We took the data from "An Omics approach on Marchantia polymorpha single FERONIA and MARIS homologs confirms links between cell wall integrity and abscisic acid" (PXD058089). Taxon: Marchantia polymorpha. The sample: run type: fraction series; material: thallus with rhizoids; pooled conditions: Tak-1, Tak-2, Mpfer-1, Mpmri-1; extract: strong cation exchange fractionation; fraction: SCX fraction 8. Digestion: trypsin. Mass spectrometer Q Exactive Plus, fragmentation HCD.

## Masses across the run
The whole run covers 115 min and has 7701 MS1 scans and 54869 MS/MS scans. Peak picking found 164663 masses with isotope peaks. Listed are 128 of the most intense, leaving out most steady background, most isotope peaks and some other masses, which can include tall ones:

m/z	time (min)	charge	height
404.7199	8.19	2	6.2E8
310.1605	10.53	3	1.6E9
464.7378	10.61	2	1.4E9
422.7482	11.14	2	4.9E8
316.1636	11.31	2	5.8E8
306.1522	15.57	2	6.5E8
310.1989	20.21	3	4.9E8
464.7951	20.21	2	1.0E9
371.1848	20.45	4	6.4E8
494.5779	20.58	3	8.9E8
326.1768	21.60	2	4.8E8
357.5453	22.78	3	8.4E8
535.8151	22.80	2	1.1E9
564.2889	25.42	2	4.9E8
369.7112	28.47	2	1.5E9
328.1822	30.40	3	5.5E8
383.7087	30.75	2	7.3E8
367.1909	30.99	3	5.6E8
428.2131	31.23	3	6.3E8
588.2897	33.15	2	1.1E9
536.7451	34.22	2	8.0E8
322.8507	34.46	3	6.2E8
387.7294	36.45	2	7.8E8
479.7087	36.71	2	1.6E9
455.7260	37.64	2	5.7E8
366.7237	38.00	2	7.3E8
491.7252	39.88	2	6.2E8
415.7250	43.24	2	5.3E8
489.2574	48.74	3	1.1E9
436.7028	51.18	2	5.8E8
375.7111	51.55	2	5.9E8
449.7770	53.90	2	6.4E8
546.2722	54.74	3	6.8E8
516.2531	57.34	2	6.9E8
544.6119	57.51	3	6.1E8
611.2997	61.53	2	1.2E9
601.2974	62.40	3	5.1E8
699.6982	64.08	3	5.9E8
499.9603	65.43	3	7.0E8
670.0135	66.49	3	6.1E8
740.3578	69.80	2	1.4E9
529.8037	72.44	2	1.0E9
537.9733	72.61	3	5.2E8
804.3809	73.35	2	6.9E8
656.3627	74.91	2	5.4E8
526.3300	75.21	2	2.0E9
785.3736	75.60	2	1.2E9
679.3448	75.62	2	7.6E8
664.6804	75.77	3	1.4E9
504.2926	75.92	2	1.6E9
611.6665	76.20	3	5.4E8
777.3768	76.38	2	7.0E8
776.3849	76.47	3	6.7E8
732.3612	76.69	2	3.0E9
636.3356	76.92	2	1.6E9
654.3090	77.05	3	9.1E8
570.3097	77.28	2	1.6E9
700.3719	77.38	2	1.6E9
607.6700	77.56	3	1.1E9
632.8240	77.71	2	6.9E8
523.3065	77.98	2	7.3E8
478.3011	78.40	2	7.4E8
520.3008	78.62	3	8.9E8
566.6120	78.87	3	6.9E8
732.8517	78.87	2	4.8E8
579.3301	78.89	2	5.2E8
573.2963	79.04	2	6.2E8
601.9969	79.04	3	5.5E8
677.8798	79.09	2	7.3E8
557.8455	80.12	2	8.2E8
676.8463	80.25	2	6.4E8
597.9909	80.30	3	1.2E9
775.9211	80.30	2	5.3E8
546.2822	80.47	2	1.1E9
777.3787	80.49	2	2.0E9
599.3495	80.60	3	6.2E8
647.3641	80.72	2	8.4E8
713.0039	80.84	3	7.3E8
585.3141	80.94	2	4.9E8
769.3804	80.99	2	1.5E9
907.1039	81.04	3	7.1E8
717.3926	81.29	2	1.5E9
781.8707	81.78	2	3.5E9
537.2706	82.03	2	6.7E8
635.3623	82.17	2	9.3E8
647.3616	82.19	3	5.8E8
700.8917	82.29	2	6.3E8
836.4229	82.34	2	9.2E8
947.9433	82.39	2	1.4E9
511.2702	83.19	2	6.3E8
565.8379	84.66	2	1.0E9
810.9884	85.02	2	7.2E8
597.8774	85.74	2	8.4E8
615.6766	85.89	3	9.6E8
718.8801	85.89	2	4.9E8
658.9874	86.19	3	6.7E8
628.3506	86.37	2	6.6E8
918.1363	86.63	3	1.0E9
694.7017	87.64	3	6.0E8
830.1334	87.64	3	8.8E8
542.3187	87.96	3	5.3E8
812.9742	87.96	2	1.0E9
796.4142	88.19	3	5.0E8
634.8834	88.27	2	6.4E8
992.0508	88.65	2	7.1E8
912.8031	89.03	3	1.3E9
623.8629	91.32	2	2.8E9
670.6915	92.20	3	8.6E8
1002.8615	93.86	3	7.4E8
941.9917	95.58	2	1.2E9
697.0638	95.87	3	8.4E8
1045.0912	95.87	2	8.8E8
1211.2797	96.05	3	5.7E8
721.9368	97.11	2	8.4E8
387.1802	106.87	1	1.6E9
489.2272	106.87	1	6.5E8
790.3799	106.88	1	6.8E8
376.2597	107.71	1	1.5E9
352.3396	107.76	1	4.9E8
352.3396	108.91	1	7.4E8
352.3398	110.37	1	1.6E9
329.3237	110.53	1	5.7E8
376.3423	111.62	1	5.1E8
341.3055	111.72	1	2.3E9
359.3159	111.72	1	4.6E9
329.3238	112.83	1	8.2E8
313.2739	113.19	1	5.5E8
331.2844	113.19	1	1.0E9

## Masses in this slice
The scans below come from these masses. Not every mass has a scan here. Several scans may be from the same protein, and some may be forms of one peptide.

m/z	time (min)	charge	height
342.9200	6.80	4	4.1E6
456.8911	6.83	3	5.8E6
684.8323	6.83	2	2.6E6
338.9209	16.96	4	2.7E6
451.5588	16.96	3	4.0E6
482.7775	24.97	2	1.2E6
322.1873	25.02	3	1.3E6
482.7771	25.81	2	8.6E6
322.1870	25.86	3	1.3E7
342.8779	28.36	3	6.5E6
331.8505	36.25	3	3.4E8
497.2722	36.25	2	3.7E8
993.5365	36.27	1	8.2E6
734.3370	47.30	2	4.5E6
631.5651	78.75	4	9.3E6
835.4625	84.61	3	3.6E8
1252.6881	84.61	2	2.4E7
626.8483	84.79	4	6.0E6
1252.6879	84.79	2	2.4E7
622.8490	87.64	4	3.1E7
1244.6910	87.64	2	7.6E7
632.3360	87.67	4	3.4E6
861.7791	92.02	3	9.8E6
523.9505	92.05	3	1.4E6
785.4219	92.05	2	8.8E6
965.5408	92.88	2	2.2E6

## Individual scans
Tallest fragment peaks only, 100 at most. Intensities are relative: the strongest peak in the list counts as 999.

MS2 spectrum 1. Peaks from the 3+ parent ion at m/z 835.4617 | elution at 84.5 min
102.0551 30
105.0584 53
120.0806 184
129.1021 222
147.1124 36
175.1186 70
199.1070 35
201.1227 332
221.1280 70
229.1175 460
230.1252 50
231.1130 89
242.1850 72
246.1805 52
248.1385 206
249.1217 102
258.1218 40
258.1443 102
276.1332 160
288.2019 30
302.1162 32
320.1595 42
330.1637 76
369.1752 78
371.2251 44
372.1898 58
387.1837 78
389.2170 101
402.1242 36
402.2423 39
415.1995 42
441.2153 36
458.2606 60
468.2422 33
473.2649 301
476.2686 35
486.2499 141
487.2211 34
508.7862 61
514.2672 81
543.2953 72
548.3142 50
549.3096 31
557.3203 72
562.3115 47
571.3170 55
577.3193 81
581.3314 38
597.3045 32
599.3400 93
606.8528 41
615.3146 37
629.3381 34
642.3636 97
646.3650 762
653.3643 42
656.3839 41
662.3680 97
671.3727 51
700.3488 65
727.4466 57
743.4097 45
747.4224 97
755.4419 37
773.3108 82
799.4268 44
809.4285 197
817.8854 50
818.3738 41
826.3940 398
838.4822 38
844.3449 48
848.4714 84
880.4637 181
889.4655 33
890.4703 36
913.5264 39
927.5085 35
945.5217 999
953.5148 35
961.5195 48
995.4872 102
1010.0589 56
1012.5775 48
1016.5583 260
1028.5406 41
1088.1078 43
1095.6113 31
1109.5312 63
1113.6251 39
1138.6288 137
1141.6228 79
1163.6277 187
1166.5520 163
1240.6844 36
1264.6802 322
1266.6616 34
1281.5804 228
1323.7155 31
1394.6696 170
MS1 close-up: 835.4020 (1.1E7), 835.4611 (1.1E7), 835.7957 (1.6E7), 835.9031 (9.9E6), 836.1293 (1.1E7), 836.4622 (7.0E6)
Call: VETGVIKPGM[Oxidation]LVTFAPTGLTTEVK - 99%
Protein: Elongation factor 1-alpha (AXG93_4620s1140, A0A176VWX1)
Annotation: 147.11: y1; 246.18: y2; 476.27: y4; 577.32: y5; 747.42: y7; 848.47: y8; 945.52: y9; 473.26: y9++; 1016.56: y10; 508.79: y10++; 1163.63: y11; 1264.68: y12; 889.47: y17++; 953.51: y18++; 1010.06: y19++; 1088.11: y21++; 1138.63: y22++; 229.12: b2; 330.16: b3; 387.18: b4; 486.25: b5; 599.34: b6; 1028.54: b10; 1141.62: b11; 571.32: b11++; 1240.68: b12; 671.37: b13++; 129.10: y1-H2O; 458.26: y4-H2O; 230.13: y4-NH3++; 927.51: y9-H2O; 880.46: y17-H2O++; 369.18: b4-H2O; 468.24: b5-H2O; 581.33: b6-H2O; 562.31: b11-H2O++; 1323.72: b13-H2O; 662.37: b13-H2O++; 201.12: a2; 1113.63: a11; 199.11: int(PT); 221.13: int(TF-CO); 231.11: int(TF-H2O); 242.19: int(IK); 249.12: int(TF); 258.14: int(TGV); 302.12: int(PGM[Oxidation]); 320.16: int(TFA); 371.23: int(TGVI); 415.20: int(PGM[Oxidation]L); 514.27: int(PGM[Oxidation]LV); 615.31: int(PGM[Oxidation]LVT); 102.06: immonium E; 120.08: immonium F
Probable co-eluting peptide: QFLDGNDAYPFNIR (2+), giving 175.12: y1; 276.13: b2; 288.20: y2; 389.22: b3; 402.24: y3; 549.31: y4; 646.37: y5; 809.43: y6; 995.49: y8; 1109.53: y9; 1166.55: y10; 1281.58: y11; 1394.67: y12

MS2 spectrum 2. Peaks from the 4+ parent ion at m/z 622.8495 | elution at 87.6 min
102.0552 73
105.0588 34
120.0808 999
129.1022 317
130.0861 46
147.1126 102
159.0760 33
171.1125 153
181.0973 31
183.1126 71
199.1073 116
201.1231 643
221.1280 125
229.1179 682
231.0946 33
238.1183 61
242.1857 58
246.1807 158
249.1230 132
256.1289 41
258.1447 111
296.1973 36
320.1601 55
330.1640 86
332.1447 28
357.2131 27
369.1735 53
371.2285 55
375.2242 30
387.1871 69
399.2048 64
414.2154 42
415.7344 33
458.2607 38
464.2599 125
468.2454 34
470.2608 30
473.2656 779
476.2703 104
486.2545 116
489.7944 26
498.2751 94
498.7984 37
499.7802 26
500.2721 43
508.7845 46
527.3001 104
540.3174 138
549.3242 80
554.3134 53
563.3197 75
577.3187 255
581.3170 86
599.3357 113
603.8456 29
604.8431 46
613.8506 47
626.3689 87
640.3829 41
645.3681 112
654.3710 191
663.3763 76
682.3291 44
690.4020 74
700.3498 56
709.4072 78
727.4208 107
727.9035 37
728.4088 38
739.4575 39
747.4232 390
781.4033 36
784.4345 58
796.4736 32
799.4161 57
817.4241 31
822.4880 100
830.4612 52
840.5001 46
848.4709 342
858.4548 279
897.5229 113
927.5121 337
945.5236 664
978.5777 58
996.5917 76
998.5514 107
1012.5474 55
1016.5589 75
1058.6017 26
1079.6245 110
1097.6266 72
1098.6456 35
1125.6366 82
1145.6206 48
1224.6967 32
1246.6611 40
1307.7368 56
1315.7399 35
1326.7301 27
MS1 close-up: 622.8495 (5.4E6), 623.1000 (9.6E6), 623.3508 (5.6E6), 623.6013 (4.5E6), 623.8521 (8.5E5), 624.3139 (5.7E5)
Against scan 1, the neutral mass is about 15.99 Da lighter. The peaks in common include scan 1's y4, y5, y7, y8, y9, y9++, y10 and y10++. Moved by the same mass, divided by the ion's charge: scan 1's b10 to 1012.55, b11 to 1125.64, b11++ to 563.32, b12 to 1224.70, b13++ to 663.38.
Call: VETGVIKPGMLVTFAPTGLTTEVK - 99%
Protein: Elongation factor 1-alpha (AXG93_4620s1140, A0A176VWX1)
Annotation: 147.11: y1; 246.18: y2; 375.22: y3; 476.27: y4; 577.32: y5; 690.40: y6; 747.42: y7; 848.47: y8; 945.52: y9; 473.27: y9++; 1016.56: y10; 508.78: y10++; 229.12: b2; 330.16: b3; 387.19: b4; 486.25: b5; 599.34: b6; 1012.55: b10; 1125.64: b11; 563.32: b11++; 1224.70: b12; 663.38: b13++; 129.10: y1-H2O; 130.09: y1-NH3; 357.21: y3-H2O; 458.26: y4-H2O; 830.46: y8-H2O; 415.73: y8-H2O++; 927.51: y9-H2O; 464.26: y9-H2O++; 998.55: y10-H2O; 499.78: y10-H2O++; 500.27: y10-NH3++; 1145.62: y11-H2O; 1246.66: y12-H2O; 369.17: b4-H2O; 468.25: b5-H2O; 554.31: b11-H2O++; 603.85: b12-H2O++; 1307.74: b13-H2O; 654.37: b13-H2O++; 727.90: b14-H2O++; 201.12: a2; 159.08: int(TG); 171.11: int(GL); 181.10: int(PT-H2O); 199.11: int(PT); 221.13: int(TF-CO); 238.12: int(PTG-H2O); 242.19: int(IK); 249.12: int(TF); 256.13: int(PTG); 258.14: int(TGV); 320.16: int(TFA); 332.14: int(TTE); 371.23: int(TGVI); 399.20: int(PGML); 414.22: int(KPGM); 470.26: int(PTGLT); 498.28: int(PGMLV); 102.06: immonium E; 120.08: immonium F; 728.41: b14-H2O++ isotope

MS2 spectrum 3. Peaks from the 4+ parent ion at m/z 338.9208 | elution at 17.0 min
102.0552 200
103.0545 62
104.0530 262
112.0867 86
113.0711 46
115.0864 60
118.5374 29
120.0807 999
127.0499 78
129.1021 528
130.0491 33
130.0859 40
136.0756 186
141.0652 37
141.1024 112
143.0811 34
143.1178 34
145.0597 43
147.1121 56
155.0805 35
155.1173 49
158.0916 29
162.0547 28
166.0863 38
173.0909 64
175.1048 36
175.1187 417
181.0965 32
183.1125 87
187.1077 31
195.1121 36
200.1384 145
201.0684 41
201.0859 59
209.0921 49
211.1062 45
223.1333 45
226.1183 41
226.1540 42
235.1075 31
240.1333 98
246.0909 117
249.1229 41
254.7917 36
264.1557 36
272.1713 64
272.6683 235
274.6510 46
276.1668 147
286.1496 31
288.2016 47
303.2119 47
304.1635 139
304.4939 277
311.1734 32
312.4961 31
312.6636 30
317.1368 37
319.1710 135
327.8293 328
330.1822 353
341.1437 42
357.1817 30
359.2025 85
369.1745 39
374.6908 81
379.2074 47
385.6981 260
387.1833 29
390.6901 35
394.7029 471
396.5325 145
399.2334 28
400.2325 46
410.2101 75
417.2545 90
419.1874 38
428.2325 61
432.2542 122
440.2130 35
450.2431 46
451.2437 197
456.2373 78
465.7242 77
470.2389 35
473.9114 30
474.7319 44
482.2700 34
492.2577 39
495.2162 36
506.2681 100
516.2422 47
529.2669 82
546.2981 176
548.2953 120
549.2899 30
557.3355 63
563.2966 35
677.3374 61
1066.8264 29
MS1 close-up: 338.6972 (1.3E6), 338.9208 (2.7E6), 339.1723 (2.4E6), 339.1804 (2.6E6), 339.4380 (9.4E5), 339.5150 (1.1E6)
Call: FEKEAAEMNKR - 99%
Protein: Elongation factor 1-alpha (AXG93_4620s1140, A0A176VWX1)
Annotation: 175.12: y1; 303.21: y2; 417.25: y3; 548.30: y4; 274.65: y4++; 677.34: y5; 374.69: y6++; 410.21: y7++; 474.73: y8++; 158.09: y1-NH3; 400.23: y3-NH3; 465.72: y8-H2O++; 516.24: b4-H2O; 249.12: a2; 369.17: int(EKE-H2O); 387.18: int(EKE); 102.06: immonium E; 104.05: immonium M; 112.09: immonium R-NH3; 120.08: immonium F

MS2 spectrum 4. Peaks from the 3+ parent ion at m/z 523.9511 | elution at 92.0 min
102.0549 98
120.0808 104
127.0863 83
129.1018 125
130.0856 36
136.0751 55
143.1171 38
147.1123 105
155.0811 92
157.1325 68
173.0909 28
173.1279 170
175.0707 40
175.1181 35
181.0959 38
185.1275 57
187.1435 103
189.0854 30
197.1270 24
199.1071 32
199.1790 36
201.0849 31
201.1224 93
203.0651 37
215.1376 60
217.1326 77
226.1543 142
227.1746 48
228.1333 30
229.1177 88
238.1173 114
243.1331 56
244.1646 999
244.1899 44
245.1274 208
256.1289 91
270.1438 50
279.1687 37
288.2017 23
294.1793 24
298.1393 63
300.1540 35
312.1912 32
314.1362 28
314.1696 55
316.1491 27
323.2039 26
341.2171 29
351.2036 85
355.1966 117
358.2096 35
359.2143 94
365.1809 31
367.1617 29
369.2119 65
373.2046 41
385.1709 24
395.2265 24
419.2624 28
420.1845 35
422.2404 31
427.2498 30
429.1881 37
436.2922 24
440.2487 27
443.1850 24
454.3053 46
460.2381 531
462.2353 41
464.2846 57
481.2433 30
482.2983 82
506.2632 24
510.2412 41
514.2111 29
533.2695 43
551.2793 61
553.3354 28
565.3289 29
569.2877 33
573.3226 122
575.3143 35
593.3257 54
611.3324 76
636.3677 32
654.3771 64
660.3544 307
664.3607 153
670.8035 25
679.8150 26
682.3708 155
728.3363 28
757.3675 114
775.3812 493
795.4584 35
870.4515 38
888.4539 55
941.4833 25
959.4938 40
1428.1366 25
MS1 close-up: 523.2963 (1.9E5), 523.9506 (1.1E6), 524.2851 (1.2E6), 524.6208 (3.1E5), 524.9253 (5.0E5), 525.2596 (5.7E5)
Call: GPTLLEALDSISEPK - 99%
Protein: Elongation factor 1-alpha (AXG93_4620s1140, A0A176VWX1)
Annotation: 147.11: y1; 244.16: y2; 373.20: y3; 460.24: y4; 573.32: y5; 660.35: y6; 775.38: y7; 959.49: y9; 155.08: b2; 256.13: b3; 369.21: b4; 482.30: b5; 611.33: b6; 682.37: b7; 795.46: b8; 129.10: y1-H2O; 130.09: y1-NH3; 226.15: y2-H2O; 355.20: y3-H2O; 757.37: y7-H2O; 870.45: y8-H2O; 941.48: y9-H2O; 238.12: b3-H2O; 351.20: b4-H2O; 464.28: b5-H2O; 593.33: b6-H2O; 664.36: b7-H2O; 127.09: a2; 228.13: a3; 341.22: a4; 654.38: a7; 157.13: int(AL-CO); 173.09: int(EA-CO); 173.13: int(SI-CO); 175.07: int(DS-CO); 181.10: int(PT-H2O); 185.13: int(AL); 187.14: int(TL-CO); 197.13: int(TL-H2O); 199.11: int(PT); 199.18: int(LL-CO); 201.08: int(EA); 201.12: int(SI); 203.07: int(DS); 215.14: int(TL); 227.17: int(LL); 229.12: int(LD); 243.13: int(LE); 294.18: int(PTL-H2O); 298.14: int(LDS-H2O); 300.15: int(ALD); 312.19: int(PTL); 314.14: int(SEP); 314.17: int(LEA); 316.15: int(LDS); 102.05: immonium E

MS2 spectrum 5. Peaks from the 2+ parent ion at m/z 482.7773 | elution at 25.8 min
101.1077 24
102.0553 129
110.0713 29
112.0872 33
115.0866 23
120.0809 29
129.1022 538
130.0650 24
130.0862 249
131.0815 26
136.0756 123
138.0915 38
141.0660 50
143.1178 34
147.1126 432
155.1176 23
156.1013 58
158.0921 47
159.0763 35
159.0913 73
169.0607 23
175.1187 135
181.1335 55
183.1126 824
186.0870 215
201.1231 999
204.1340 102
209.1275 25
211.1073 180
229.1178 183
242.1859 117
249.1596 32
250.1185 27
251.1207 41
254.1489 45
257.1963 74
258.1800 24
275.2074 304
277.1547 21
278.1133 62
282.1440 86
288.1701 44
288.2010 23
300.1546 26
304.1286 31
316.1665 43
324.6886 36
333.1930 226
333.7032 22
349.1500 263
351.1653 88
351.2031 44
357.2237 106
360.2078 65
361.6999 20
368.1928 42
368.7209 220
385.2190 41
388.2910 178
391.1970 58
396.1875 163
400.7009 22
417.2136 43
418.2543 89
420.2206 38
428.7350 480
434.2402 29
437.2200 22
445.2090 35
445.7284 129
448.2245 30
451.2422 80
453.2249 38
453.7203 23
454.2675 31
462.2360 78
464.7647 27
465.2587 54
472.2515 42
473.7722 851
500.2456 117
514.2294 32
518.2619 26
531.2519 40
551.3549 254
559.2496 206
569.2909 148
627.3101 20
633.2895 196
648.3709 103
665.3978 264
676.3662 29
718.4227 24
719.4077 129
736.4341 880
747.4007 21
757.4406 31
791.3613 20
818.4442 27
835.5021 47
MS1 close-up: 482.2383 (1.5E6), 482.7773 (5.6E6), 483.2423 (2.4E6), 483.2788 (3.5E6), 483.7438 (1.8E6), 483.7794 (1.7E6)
Call: EVANYLKK - 99%
Protein: Elongation factor 1-alpha (AXG93_4620s1140, A0A176VWX1)
Annotation: 147.11: y1; 275.21: y2; 388.29: y3; 551.35: y4; 665.40: y5; 736.43: y6; 368.72: y6++; 835.50: y7; 418.25: y7++; 229.12: b2; 300.15: b3; 818.44: b7; 129.10: y1-H2O; 130.09: y1-NH3; 257.20: y2-H2O; 258.18: y2-NH3; 648.37: y5-NH3; 324.69: y5-NH3++; 719.41: y6-NH3; 360.21: y6-NH3++; 211.11: b2-H2O; 282.14: b3-H2O; 396.19: b4-H2O; 559.25: b5-H2O; 102.06: a1; 201.12: a2; 473.77: parent-H2O++; 158.09: int(AN-CO); 186.09: int(AN); 242.19: int(LK); 249.16: int(YL-CO); 250.12: int(NY-CO); 277.15: int(YL); 278.11: int(NY); 349.15: int(ANY); 391.20: int(NYL); 462.24: int(ANYL); 101.11: immonium K; 136.08: immonium Y

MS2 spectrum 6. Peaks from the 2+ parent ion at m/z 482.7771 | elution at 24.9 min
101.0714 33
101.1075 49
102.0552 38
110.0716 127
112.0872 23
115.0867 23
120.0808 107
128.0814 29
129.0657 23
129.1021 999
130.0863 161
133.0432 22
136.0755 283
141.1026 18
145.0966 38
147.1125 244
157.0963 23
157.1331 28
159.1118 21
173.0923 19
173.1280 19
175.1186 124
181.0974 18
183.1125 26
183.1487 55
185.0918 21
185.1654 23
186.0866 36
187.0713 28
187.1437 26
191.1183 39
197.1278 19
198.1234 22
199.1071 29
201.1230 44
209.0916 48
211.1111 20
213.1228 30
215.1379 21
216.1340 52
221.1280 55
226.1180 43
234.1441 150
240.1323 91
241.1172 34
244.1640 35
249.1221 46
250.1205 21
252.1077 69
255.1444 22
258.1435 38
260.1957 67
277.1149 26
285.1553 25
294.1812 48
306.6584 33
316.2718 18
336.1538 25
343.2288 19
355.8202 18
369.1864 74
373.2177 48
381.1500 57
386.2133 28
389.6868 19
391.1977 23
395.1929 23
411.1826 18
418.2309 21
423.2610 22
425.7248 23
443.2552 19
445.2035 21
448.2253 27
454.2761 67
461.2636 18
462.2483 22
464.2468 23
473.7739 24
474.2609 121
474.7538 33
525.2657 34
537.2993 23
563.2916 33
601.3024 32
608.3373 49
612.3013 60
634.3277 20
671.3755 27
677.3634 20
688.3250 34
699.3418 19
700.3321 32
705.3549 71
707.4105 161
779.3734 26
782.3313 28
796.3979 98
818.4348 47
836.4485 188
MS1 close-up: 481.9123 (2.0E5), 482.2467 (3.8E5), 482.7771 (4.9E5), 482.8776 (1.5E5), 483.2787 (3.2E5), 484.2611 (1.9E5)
Call: KEVANYLK - 99%
Protein: Elongation factor 1-alpha (AXG93_4620s1140, A0A176VWX1)
Annotation: 147.11: y1; 260.20: y2; 423.26: y3; 537.30: y4; 608.34: y5; 707.41: y6; 836.45: y7; 258.14: b2; 705.35: b6; 818.43: b7; 129.10: y1-H2O; 130.09: y1-NH3; 240.13: b2-H2O; 241.12: b2-NH3; 525.27: b5-NH3; 688.33: b6-NH3; 101.11: a1; 677.36: a6; 473.77: parent-H2O++; 474.26: parent-NH3++; 285.16: int(VAN); 391.20: int(NYL); 102.06: immonium E; 136.08: immonium Y

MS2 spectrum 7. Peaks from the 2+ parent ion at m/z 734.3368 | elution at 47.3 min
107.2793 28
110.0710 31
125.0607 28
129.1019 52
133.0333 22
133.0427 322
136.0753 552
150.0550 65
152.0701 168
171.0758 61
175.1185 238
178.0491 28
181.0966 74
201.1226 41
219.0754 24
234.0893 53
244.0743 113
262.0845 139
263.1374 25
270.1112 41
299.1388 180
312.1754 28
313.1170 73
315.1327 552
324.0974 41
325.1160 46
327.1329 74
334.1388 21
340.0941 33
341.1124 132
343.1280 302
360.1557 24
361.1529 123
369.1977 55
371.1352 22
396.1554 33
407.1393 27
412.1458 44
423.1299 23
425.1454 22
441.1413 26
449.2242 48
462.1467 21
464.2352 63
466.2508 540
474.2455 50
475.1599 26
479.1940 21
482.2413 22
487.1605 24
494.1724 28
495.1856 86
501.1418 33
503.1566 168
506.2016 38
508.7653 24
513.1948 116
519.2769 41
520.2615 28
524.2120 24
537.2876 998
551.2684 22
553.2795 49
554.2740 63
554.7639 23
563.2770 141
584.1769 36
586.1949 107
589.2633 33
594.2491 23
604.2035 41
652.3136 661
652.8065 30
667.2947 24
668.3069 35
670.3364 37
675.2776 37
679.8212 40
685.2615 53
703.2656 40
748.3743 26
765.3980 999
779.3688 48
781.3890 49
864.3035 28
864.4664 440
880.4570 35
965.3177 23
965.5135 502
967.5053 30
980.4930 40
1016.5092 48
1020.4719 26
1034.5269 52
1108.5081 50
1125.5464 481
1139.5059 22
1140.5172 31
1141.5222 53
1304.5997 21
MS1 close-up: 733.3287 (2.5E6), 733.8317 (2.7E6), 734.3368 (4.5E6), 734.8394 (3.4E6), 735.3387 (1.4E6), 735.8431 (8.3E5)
Call: none found

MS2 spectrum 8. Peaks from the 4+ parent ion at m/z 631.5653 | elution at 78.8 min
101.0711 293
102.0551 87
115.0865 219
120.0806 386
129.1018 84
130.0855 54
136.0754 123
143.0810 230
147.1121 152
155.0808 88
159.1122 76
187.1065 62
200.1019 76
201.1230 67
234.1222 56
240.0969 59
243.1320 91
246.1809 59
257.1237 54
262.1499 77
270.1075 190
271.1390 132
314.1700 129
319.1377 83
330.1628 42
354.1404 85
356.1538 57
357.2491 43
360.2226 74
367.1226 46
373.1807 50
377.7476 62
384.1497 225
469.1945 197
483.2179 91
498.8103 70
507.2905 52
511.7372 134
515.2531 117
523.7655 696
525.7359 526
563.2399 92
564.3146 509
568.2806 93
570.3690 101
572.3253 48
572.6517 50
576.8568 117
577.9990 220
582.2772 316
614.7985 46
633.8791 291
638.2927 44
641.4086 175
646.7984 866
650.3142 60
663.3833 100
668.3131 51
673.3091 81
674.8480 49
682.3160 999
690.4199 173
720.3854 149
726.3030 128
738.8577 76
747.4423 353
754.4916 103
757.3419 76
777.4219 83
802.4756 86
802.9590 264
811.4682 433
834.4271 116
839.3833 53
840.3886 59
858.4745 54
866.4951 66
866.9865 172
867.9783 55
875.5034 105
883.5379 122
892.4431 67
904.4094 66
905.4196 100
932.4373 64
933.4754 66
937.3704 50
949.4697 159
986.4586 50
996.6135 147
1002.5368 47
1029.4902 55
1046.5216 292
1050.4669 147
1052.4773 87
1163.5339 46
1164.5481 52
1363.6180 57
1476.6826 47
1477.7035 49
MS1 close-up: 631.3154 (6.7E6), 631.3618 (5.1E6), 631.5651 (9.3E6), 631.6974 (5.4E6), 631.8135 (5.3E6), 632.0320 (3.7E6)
Call: SVEM[Oxidation]HHEALLEALPGDNVGFNVK at M+1 - 80% / SVEMH[Oxidation]HEALLEALPGDNVGFNVK at M+1 - 10% / SVEMHH[Oxidation]EALLEALPGDNVGFNVK at M+1 - 10%
The site of the modification is ambiguous.
Protein: Elongation factor 1-alpha (AXG93_4620s1140, A0A176VWX1)
Annotation (best match): 147.11: y1; 246.18: y2; 360.22: y3; 507.29: y4; 564.31: y5; 663.38: y6; 777.42: y7; 892.44: y8; 949.47: y9; 1046.52: y10; 523.77: y10++; 187.11: b2; 937.37: b8; 469.19: b8++; 1050.47: b9; 525.74: b9++; 1163.53: b10; 582.28: b10++; 646.80: b11++; 1363.62: b12; 682.32: b12++; 738.86: b13++; 129.10: y1-H2O; 130.09: y1-NH3; 932.44: y9-NH3; 1029.49: y10-NH3; 515.25: y10-NH3++; 986.46: b9-CH4SO; 673.31: b12-H2O++; 159.11: a2; 155.08: int(PG); 243.13: int(LE); 270.11: int(PGD); 271.14: int(NVG); 314.17: int(EAL); 319.14: int(GFN); 384.15: int(PGDN); 483.22: int(PGDNV); 102.06: immonium E; 120.08: immonium F

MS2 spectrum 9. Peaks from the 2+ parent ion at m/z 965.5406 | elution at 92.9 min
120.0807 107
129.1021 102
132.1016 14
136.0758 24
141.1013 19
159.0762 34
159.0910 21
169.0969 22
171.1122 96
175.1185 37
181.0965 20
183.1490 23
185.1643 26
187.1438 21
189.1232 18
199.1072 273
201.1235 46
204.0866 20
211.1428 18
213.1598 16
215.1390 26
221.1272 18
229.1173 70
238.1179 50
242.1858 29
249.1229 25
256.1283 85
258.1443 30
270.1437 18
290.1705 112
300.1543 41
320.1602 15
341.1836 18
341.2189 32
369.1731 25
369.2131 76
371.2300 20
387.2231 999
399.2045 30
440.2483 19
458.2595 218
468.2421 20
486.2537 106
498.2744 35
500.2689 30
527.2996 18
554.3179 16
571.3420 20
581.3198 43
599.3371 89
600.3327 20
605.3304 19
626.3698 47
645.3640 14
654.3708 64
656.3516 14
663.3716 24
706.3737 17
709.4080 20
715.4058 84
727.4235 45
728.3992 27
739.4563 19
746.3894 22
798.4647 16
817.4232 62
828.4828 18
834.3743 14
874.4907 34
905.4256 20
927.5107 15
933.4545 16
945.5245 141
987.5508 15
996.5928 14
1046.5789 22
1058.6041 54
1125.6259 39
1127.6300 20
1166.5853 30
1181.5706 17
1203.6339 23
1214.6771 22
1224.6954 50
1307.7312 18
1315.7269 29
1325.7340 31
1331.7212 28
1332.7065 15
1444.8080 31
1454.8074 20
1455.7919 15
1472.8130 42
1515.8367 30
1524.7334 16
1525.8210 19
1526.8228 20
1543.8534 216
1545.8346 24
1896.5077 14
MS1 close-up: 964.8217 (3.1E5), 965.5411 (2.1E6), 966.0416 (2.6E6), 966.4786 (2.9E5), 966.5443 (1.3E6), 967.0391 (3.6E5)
Relative to scan 2, the neutral mass is about 558.30 Da lighter. Recurring here: scan 2's b2, b5, b6, b11, b12 and b13++. Shifted by that mass: scan 2's y6 to 132.10 (y1 here), y7 to 189.12 (y2 here), y8 to 290.17 (y3 here), y9 to 387.22 (y4 here), y10 to 458.26 (y5 here).
Call: VETGVIKPGMLVTFAPTGL - 99%
Protein: Elongation factor 1-alpha (AXG93_4620s1140, A0A176VWX1)
Annotation: 132.10: y1; 189.12: y2; 290.17: y3; 387.22: y4; 458.26: y5; 605.33: y6; 706.37: y7; 1203.63: y12; 1331.72: y13; 1444.81: y14; 229.12: b2; 486.25: b5; 599.34: b6; 727.42: b7; 1125.63: b11; 1224.70: b12; 1325.73: b13; 663.37: b13++; 1472.81: b14; 1543.85: b15; 171.11: y2-H2O; 369.21: y4-H2O; 440.25: y5-H2O; 369.17: b4-H2O; 468.24: b5-H2O; 581.32: b6-H2O; 554.32: b11-H2O++; 1307.73: b13-H2O; 654.37: b13-H2O++; 1454.81: b14-H2O; 1455.79: b14-NH3; 728.40: b14-NH3++; 1525.82: b15-H2O; 1526.82: b15-NH3; 201.12: a2; 571.34: a6; 141.10: int(AP-CO); 159.08: int(TG); 169.10: int(AP); 181.10: int(PT-H2O); 185.16: int(VI-CO); 199.11: int(PT); 213.16: int(VI); 221.13: int(TF-CO); 238.12: int(PTG-H2O); 242.19: int(IK); 249.12: int(TF); 256.13: int(PTG); 258.14: int(TGV); 270.14: int(APT); 320.16: int(TFA); 371.23: int(TGVI); 399.20: int(PGML); 498.27: int(PGMLV); 120.08: immonium F

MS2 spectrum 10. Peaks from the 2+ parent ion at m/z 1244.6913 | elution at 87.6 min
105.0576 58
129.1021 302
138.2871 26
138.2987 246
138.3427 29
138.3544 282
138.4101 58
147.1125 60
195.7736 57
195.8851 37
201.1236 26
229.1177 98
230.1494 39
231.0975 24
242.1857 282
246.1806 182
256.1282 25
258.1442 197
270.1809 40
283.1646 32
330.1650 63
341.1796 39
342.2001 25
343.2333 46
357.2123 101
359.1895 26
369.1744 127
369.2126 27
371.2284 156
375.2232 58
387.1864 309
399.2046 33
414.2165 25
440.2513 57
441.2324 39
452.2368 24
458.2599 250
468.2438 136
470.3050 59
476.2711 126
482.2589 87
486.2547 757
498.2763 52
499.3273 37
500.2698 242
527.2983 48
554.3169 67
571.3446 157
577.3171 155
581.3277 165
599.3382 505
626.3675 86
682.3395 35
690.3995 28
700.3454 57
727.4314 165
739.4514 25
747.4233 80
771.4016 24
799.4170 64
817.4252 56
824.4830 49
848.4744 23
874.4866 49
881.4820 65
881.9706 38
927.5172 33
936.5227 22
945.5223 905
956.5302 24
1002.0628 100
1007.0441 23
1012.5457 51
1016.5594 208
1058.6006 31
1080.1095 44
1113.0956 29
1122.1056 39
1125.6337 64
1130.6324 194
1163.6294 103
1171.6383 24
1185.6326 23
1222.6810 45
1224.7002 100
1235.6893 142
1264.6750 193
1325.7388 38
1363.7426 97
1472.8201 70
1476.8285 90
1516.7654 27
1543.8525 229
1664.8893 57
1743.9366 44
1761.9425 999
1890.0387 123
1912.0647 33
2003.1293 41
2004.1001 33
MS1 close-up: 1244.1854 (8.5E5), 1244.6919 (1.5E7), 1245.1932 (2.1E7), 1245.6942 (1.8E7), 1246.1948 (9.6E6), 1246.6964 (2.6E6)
The same neutral mass as scan 2, at another charge and at about the same time. Recurring here: that scan's y3, y4, y5, y6, y7, y8, y9 and y10.
Call: VETGVIKPGMLVTFAPTGLTTEVK - 99%
Protein: Elongation factor 1-alpha (AXG93_4620s1140, A0A176VWX1)
Annotation: 147.11: y1; 246.18: y2; 375.22: y3; 476.27: y4; 577.32: y5; 690.40: y6; 747.42: y7; 848.47: y8; 945.52: y9; 1016.56: y10; 1163.63: y11; 1264.68: y12; 1363.74: y13; 1476.83: y14; 1664.89: y16; 1761.94: y17; 881.48: y17++; 1890.04: y18; 2003.13: y19; 1002.06: y19++; 1080.11: y21++; 1130.63: y22++; 229.12: b2; 330.17: b3; 387.19: b4; 486.25: b5; 599.34: b6; 727.43: b7; 824.48: b8; 1012.55: b10; 1125.63: b11; 1224.70: b12; 1325.74: b13; 1472.82: b14; 1543.85: b15; 1912.06: b19; 956.53: b19++; 1122.11: b22++; 1171.64: b23++; 129.10: y1-H2O; 357.21: y3-H2O; 458.26: y4-H2O; 927.52: y9-H2O; 1743.94: y17-H2O; 936.52: y18-H2O++; 369.17: b4-H2O; 468.24: b5-H2O; 581.33: b6-H2O; 1113.10: b22-H2O++; 201.12: a2; 359.19: a4; 571.34: a6; 1235.69: parent-H2O++; 231.10: int(ET); 242.19: int(IK); 256.13: int(PTG); 258.14: int(TGV); 270.18: int(GVI); 369.21: int(PTGL); 371.23: int(TGVI); 399.20: int(PGML); 414.22: int(KPGM); 498.28: int(PGMLV)

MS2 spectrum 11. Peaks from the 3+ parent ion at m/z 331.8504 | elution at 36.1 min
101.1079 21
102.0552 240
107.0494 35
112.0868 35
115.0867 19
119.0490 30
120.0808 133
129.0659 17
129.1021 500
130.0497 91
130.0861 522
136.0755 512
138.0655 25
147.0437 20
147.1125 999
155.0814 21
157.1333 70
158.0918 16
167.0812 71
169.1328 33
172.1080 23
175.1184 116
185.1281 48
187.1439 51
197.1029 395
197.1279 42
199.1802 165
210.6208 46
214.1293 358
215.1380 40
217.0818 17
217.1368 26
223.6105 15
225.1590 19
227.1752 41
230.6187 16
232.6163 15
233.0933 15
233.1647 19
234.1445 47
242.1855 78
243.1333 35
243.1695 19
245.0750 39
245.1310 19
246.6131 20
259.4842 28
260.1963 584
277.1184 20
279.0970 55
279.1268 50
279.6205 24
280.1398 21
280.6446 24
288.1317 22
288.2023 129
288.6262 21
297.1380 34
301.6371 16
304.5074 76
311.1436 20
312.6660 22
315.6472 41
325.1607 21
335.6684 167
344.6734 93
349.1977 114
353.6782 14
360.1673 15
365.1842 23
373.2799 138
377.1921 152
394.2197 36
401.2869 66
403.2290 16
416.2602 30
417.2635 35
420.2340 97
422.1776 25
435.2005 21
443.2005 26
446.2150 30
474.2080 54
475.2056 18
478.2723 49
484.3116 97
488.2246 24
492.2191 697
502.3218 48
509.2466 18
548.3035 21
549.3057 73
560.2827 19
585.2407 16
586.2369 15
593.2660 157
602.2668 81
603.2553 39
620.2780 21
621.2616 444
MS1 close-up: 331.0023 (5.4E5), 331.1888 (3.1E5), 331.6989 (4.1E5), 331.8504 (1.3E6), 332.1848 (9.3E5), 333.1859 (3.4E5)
Call: GRYDEIIK - 99%
Protein: Elongation factor 1-alpha (AXG93_4620s1140, A0A176VWX1)
Annotation: 147.11: y1; 260.20: y2; 373.28: y3; 187.14: y3++; 502.32: y4; 214.13: b2; 377.19: b3; 492.22: b4; 246.61: b4++; 621.26: b5; 129.10: y1-H2O; 130.09: y1-NH3; 242.19: y2-H2O; 243.17: y2-NH3; 484.31: y4-H2O; 197.10: b2-NH3; 360.17: b3-NH3; 474.21: b4-H2O; 603.26: b5-H2O; 349.20: a3; 593.27: a5; 199.18: int(II-CO); 215.14: int(EI-CO); 217.08: int(DE-CO); 227.18: int(II); 243.13: int(EI); 245.08: int(DE); 279.10: int(YD); 435.20: int(RYD); 101.11: immonium K; 102.06: immonium E; 112.09: immonium R-NH3; 136.08: immonium Y

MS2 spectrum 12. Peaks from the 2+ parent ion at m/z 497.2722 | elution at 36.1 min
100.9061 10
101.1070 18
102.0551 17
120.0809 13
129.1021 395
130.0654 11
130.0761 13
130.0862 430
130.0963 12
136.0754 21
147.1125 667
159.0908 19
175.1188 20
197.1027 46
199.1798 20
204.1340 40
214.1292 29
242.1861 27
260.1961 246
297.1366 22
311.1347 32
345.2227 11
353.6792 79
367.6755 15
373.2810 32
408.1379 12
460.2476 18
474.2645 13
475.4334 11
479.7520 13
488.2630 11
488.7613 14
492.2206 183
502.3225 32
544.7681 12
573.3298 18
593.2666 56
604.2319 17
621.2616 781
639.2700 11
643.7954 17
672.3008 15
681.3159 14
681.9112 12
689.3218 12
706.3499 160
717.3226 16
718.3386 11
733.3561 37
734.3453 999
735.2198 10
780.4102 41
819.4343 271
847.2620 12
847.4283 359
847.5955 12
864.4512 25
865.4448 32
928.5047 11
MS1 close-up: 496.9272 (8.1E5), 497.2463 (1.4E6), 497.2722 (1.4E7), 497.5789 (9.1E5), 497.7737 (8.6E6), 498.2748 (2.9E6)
Same neutral mass as scan 11, at another charge and at about the same time. The peaks in common include that scan's b2, b4, b5, y1, y2, y3 and y4.
Call: GRYDEIIK - 99%
Protein: Elongation factor 1-alpha (AXG93_4620s1140, A0A176VWX1)
Annotation: 147.11: y1; 260.20: y2; 373.28: y3; 502.32: y4; 780.41: y6; 214.13: b2; 492.22: b4; 621.26: b5; 311.13: b5++; 734.35: b6; 367.68: b6++; 847.43: b7; 129.10: y1-H2O; 130.09: y1-NH3; 242.19: y2-H2O; 460.25: y7-NH3++; 197.10: b2-NH3; 604.23: b5-NH3; 717.32: b6-NH3; 593.27: a5; 706.35: a6; 819.43: a7; 488.26: parent-H2O++; 488.76: parent-NH3++; 408.14: int(YDE); 101.11: immonium K; 102.06: immonium E; 136.08: immonium Y

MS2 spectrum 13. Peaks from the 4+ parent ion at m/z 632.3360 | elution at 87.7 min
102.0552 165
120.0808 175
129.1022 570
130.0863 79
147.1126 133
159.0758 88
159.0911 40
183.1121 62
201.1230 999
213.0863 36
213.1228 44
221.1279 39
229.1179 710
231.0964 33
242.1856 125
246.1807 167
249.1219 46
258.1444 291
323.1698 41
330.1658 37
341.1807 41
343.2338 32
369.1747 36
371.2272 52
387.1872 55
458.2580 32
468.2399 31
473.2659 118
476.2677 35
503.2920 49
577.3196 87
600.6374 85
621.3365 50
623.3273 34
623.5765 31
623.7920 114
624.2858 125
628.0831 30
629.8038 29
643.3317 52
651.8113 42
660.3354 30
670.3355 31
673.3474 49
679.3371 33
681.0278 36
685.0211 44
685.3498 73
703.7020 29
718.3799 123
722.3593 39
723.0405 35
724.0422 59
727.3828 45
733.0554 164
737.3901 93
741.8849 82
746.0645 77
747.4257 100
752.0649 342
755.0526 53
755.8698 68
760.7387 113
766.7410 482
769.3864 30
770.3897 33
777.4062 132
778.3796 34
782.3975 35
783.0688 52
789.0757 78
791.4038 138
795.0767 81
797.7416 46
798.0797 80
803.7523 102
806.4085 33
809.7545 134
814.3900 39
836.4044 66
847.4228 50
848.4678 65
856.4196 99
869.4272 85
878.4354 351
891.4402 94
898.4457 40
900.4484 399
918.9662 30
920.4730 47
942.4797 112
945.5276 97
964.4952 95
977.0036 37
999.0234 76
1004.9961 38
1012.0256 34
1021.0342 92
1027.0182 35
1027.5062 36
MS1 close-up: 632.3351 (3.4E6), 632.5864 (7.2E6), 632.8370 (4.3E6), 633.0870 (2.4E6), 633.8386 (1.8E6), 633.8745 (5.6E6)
Call: none found

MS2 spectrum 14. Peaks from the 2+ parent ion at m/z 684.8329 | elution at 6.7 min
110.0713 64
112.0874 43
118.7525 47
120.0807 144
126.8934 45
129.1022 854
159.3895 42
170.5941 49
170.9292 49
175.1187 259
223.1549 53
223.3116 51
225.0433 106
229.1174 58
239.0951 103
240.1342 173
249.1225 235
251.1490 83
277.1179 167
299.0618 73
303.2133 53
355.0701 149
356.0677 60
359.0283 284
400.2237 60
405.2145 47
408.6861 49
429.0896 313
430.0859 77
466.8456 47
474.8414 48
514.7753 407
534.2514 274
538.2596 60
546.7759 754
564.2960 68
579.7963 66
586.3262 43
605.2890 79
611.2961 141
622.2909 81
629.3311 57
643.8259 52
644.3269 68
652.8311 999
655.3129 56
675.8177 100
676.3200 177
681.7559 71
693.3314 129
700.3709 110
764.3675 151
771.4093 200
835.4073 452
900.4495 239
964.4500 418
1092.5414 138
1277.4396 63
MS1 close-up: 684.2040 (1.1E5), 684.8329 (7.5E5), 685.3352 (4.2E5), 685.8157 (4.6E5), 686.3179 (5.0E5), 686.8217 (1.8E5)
Against scan 3, this peptide measures about 16.00 Da heavier. The peaks in common include scan 3's y1 and y2. Moved by the same mass: scan 3's y4 to 564.30, y5 to 693.33.
Call: FEKEAAEM[Oxidation]NKR - 99%
Protein: Elongation factor 1-alpha (AXG93_4620s1140, A0A176VWX1)
Annotation: 175.12: y1; 303.21: y2; 564.30: y4; 693.33: y5; 764.37: y6; 835.41: y7; 964.45: y8; 1092.54: y9; 546.78: y9++; 611.30: y10++; 277.12: b2; 405.21: b3; 534.25: b4; 605.29: b5; 676.32: b6; 400.22: y3-NH3; 629.33: y5-CH4SO; 700.37: y6-CH4SO; 771.41: y7-CH4SO; 900.45: y8-CH4SO; 514.78: y9-CH4SO++; 538.26: y9-NH3++; 249.12: a2; 652.83: parent-CH4SO++; 675.82: parent-H2O++; 112.09: immonium R-NH3; 120.08: immonium F

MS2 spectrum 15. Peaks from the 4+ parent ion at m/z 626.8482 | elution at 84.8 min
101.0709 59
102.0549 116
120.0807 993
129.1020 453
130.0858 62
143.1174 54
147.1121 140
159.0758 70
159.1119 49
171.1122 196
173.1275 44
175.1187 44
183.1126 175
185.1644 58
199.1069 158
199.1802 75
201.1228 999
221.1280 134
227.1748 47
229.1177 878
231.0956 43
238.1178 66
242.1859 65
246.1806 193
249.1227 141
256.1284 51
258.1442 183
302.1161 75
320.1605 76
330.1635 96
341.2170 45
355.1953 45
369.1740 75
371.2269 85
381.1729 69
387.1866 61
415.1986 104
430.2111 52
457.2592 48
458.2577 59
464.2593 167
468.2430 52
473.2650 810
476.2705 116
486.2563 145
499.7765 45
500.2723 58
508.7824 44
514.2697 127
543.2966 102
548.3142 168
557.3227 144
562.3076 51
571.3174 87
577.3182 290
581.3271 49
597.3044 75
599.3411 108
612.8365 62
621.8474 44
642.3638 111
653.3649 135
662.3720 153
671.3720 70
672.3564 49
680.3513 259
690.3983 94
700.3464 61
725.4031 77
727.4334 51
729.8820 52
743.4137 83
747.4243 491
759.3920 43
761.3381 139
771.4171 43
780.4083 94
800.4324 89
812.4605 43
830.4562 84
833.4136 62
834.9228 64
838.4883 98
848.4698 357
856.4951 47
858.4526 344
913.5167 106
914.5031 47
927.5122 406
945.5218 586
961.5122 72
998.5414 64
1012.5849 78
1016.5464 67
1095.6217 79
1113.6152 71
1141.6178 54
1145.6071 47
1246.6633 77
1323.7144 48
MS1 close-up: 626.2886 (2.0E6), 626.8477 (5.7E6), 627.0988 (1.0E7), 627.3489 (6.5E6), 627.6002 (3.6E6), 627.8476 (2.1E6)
Same neutral mass as scan 1, in a different charge state and at about the same time. Recurring here: scan 1's y2, y4, y5, y7, y8, y9, y9++ and y10++.
Call: VETGVIKPGM[Oxidation]LVTFAPTGLTTEVK - 99%
Protein: Elongation factor 1-alpha (AXG93_4620s1140, A0A176VWX1)
Annotation: 147.11: y1; 246.18: y2; 476.27: y4; 577.32: y5; 690.40: y6; 747.42: y7; 848.47: y8; 945.52: y9; 473.27: y9++; 508.78: y10++; 229.12: b2; 330.16: b3; 387.19: b4; 486.26: b5; 599.34: b6; 727.43: b7; 1141.62: b11; 571.32: b11++; 671.37: b13++; 129.10: y1-H2O; 130.09: y1-NH3; 458.26: y4-H2O; 830.46: y8-H2O; 927.51: y9-H2O; 464.26: y9-H2O++; 998.54: y10-H2O; 499.78: y10-H2O++; 500.27: y10-NH3++; 1145.61: y11-H2O; 1246.66: y12-H2O; 369.17: b4-H2O; 468.24: b5-H2O; 581.33: b6-H2O; 562.31: b11-H2O++; 662.37: b13-H2O++; 771.42: b15-H2O++; 201.12: a2; 143.12: int(GL-CO); 159.08: int(TG); 171.11: int(GL); 199.11: int(PT); 221.13: int(TF-CO); 231.10: int(ET); 238.12: int(PTG-H2O); 242.19: int(IK); 249.12: int(TF); 256.13: int(PTG); 258.14: int(TGV); 302.12: int(PGM[Oxidation]); 320.16: int(TFA); 371.23: int(TGVI); 415.20: int(PGM[Oxidation]L); 430.21: int(KPGM[Oxidation]); 514.27: int(PGM[Oxidation]LV); 102.05: immonium E; 120.08: immonium F

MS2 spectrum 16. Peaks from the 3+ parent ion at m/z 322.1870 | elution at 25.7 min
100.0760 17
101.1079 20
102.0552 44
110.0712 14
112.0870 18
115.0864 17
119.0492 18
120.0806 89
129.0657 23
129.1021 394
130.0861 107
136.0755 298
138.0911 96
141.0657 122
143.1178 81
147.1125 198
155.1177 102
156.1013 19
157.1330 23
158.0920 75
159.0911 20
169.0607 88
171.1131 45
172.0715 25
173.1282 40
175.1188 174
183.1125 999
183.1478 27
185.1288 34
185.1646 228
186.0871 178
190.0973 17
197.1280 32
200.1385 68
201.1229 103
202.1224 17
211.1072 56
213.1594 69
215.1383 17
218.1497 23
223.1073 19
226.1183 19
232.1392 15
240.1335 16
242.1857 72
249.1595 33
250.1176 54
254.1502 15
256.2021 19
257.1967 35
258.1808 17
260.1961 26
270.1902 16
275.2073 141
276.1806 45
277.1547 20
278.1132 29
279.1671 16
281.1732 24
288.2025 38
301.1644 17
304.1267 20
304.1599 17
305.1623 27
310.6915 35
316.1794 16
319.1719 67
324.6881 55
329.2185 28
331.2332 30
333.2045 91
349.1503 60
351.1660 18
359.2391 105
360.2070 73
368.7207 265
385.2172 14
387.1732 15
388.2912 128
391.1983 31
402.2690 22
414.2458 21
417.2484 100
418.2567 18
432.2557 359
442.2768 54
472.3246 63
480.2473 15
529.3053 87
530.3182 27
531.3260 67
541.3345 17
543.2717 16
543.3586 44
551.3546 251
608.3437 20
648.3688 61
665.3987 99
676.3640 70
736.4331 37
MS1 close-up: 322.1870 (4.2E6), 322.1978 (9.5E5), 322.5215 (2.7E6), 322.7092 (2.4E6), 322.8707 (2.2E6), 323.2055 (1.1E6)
The same neutral mass as scan 5, at another charge and at about the same time. Recurring here: scan 5's y1, y2, y3, y4, y5, y6, y6++ and y7++.
Call: EVANYLKK - 99%
Protein: Elongation factor 1-alpha (AXG93_4620s1140, A0A176VWX1)
Annotation: 147.11: y1; 275.21: y2; 388.29: y3; 551.35: y4; 276.18: y4++; 665.40: y5; 333.20: y5++; 736.43: y6; 368.72: y6++; 418.26: y7++; 129.10: y1-H2O; 130.09: y1-NH3; 257.20: y2-H2O; 258.18: y2-NH3; 648.37: y5-NH3; 324.69: y5-NH3++; 360.21: y6-NH3++; 211.11: b2-H2O; 102.06: a1; 201.12: a2; 316.18: parent-H2O+++; 349.15: int(ANY); 391.20: int(NYL); 101.11: immonium K; 136.08: immonium Y

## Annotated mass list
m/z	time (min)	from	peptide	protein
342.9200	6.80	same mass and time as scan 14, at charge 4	FEKEAAEM[Oxidation]NKR	Elongation factor 1-alpha (A0A176VWX1)
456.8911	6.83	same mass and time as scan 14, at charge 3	FEKEAAEM[Oxidation]NKR	Elongation factor 1-alpha (A0A176VWX1)
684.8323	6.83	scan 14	FEKEAAEM[Oxidation]NKR	Elongation factor 1-alpha (A0A176VWX1)
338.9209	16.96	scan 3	FEKEAAEMNKR	Elongation factor 1-alpha (A0A176VWX1)
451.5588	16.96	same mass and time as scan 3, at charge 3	FEKEAAEMNKR	Elongation factor 1-alpha (A0A176VWX1)
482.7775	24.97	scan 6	KEVANYLK	Elongation factor 1-alpha (A0A176VWX1)
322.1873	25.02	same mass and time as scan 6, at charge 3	KEVANYLK	Elongation factor 1-alpha (A0A176VWX1)
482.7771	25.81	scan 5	EVANYLKK	Elongation factor 1-alpha (A0A176VWX1)
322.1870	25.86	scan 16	EVANYLKK	Elongation factor 1-alpha (A0A176VWX1)
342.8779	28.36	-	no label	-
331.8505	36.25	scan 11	GRYDEIIK	Elongation factor 1-alpha (A0A176VWX1)
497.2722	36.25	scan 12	GRYDEIIK	Elongation factor 1-alpha (A0A176VWX1)
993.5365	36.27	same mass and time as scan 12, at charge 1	GRYDEIIK	Elongation factor 1-alpha (A0A176VWX1)
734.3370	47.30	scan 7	no label	-
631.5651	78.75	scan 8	SVEM[Oxidation]HHEALLEALPGDNVGFNVK at M+1 (site uncertain)	Elongation factor 1-alpha (A0A176VWX1)
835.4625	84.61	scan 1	VETGVIKPGM[Oxidation]LVTFAPTGLTTEVK	Elongation factor 1-alpha (A0A176VWX1)
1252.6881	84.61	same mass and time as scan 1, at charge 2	VETGVIKPGM[Oxidation]LVTFAPTGLTTEVK	Elongation factor 1-alpha (A0A176VWX1)
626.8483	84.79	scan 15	VETGVIKPGM[Oxidation]LVTFAPTGLTTEVK	Elongation factor 1-alpha (A0A176VWX1)
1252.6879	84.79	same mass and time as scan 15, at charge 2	VETGVIKPGM[Oxidation]LVTFAPTGLTTEVK	Elongation factor 1-alpha (A0A176VWX1)
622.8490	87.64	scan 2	VETGVIKPGMLVTFAPTGLTTEVK	Elongation factor 1-alpha (A0A176VWX1)
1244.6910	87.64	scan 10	VETGVIKPGMLVTFAPTGLTTEVK	Elongation factor 1-alpha (A0A176VWX1)
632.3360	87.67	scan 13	no label	-
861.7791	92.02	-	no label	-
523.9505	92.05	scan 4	GPTLLEALDSISEPK	Elongation factor 1-alpha (A0A176VWX1)
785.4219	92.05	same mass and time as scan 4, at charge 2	GPTLLEALDSISEPK	Elongation factor 1-alpha (A0A176VWX1)
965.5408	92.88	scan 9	VETGVIKPGMLVTFAPTGL	Elongation factor 1-alpha (A0A176VWX1)

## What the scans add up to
- Scans 1, 2, 3, 4, 5, 6, 8, 9, 10, 11, 12, 14, 15 and 16: 8 peptides of Elongation factor 1-alpha (AXG93_4620s1140, A0A176VWX1). These scans cover residues 42-52, 165-180, 213-227 and 255-301 of its 447 residues.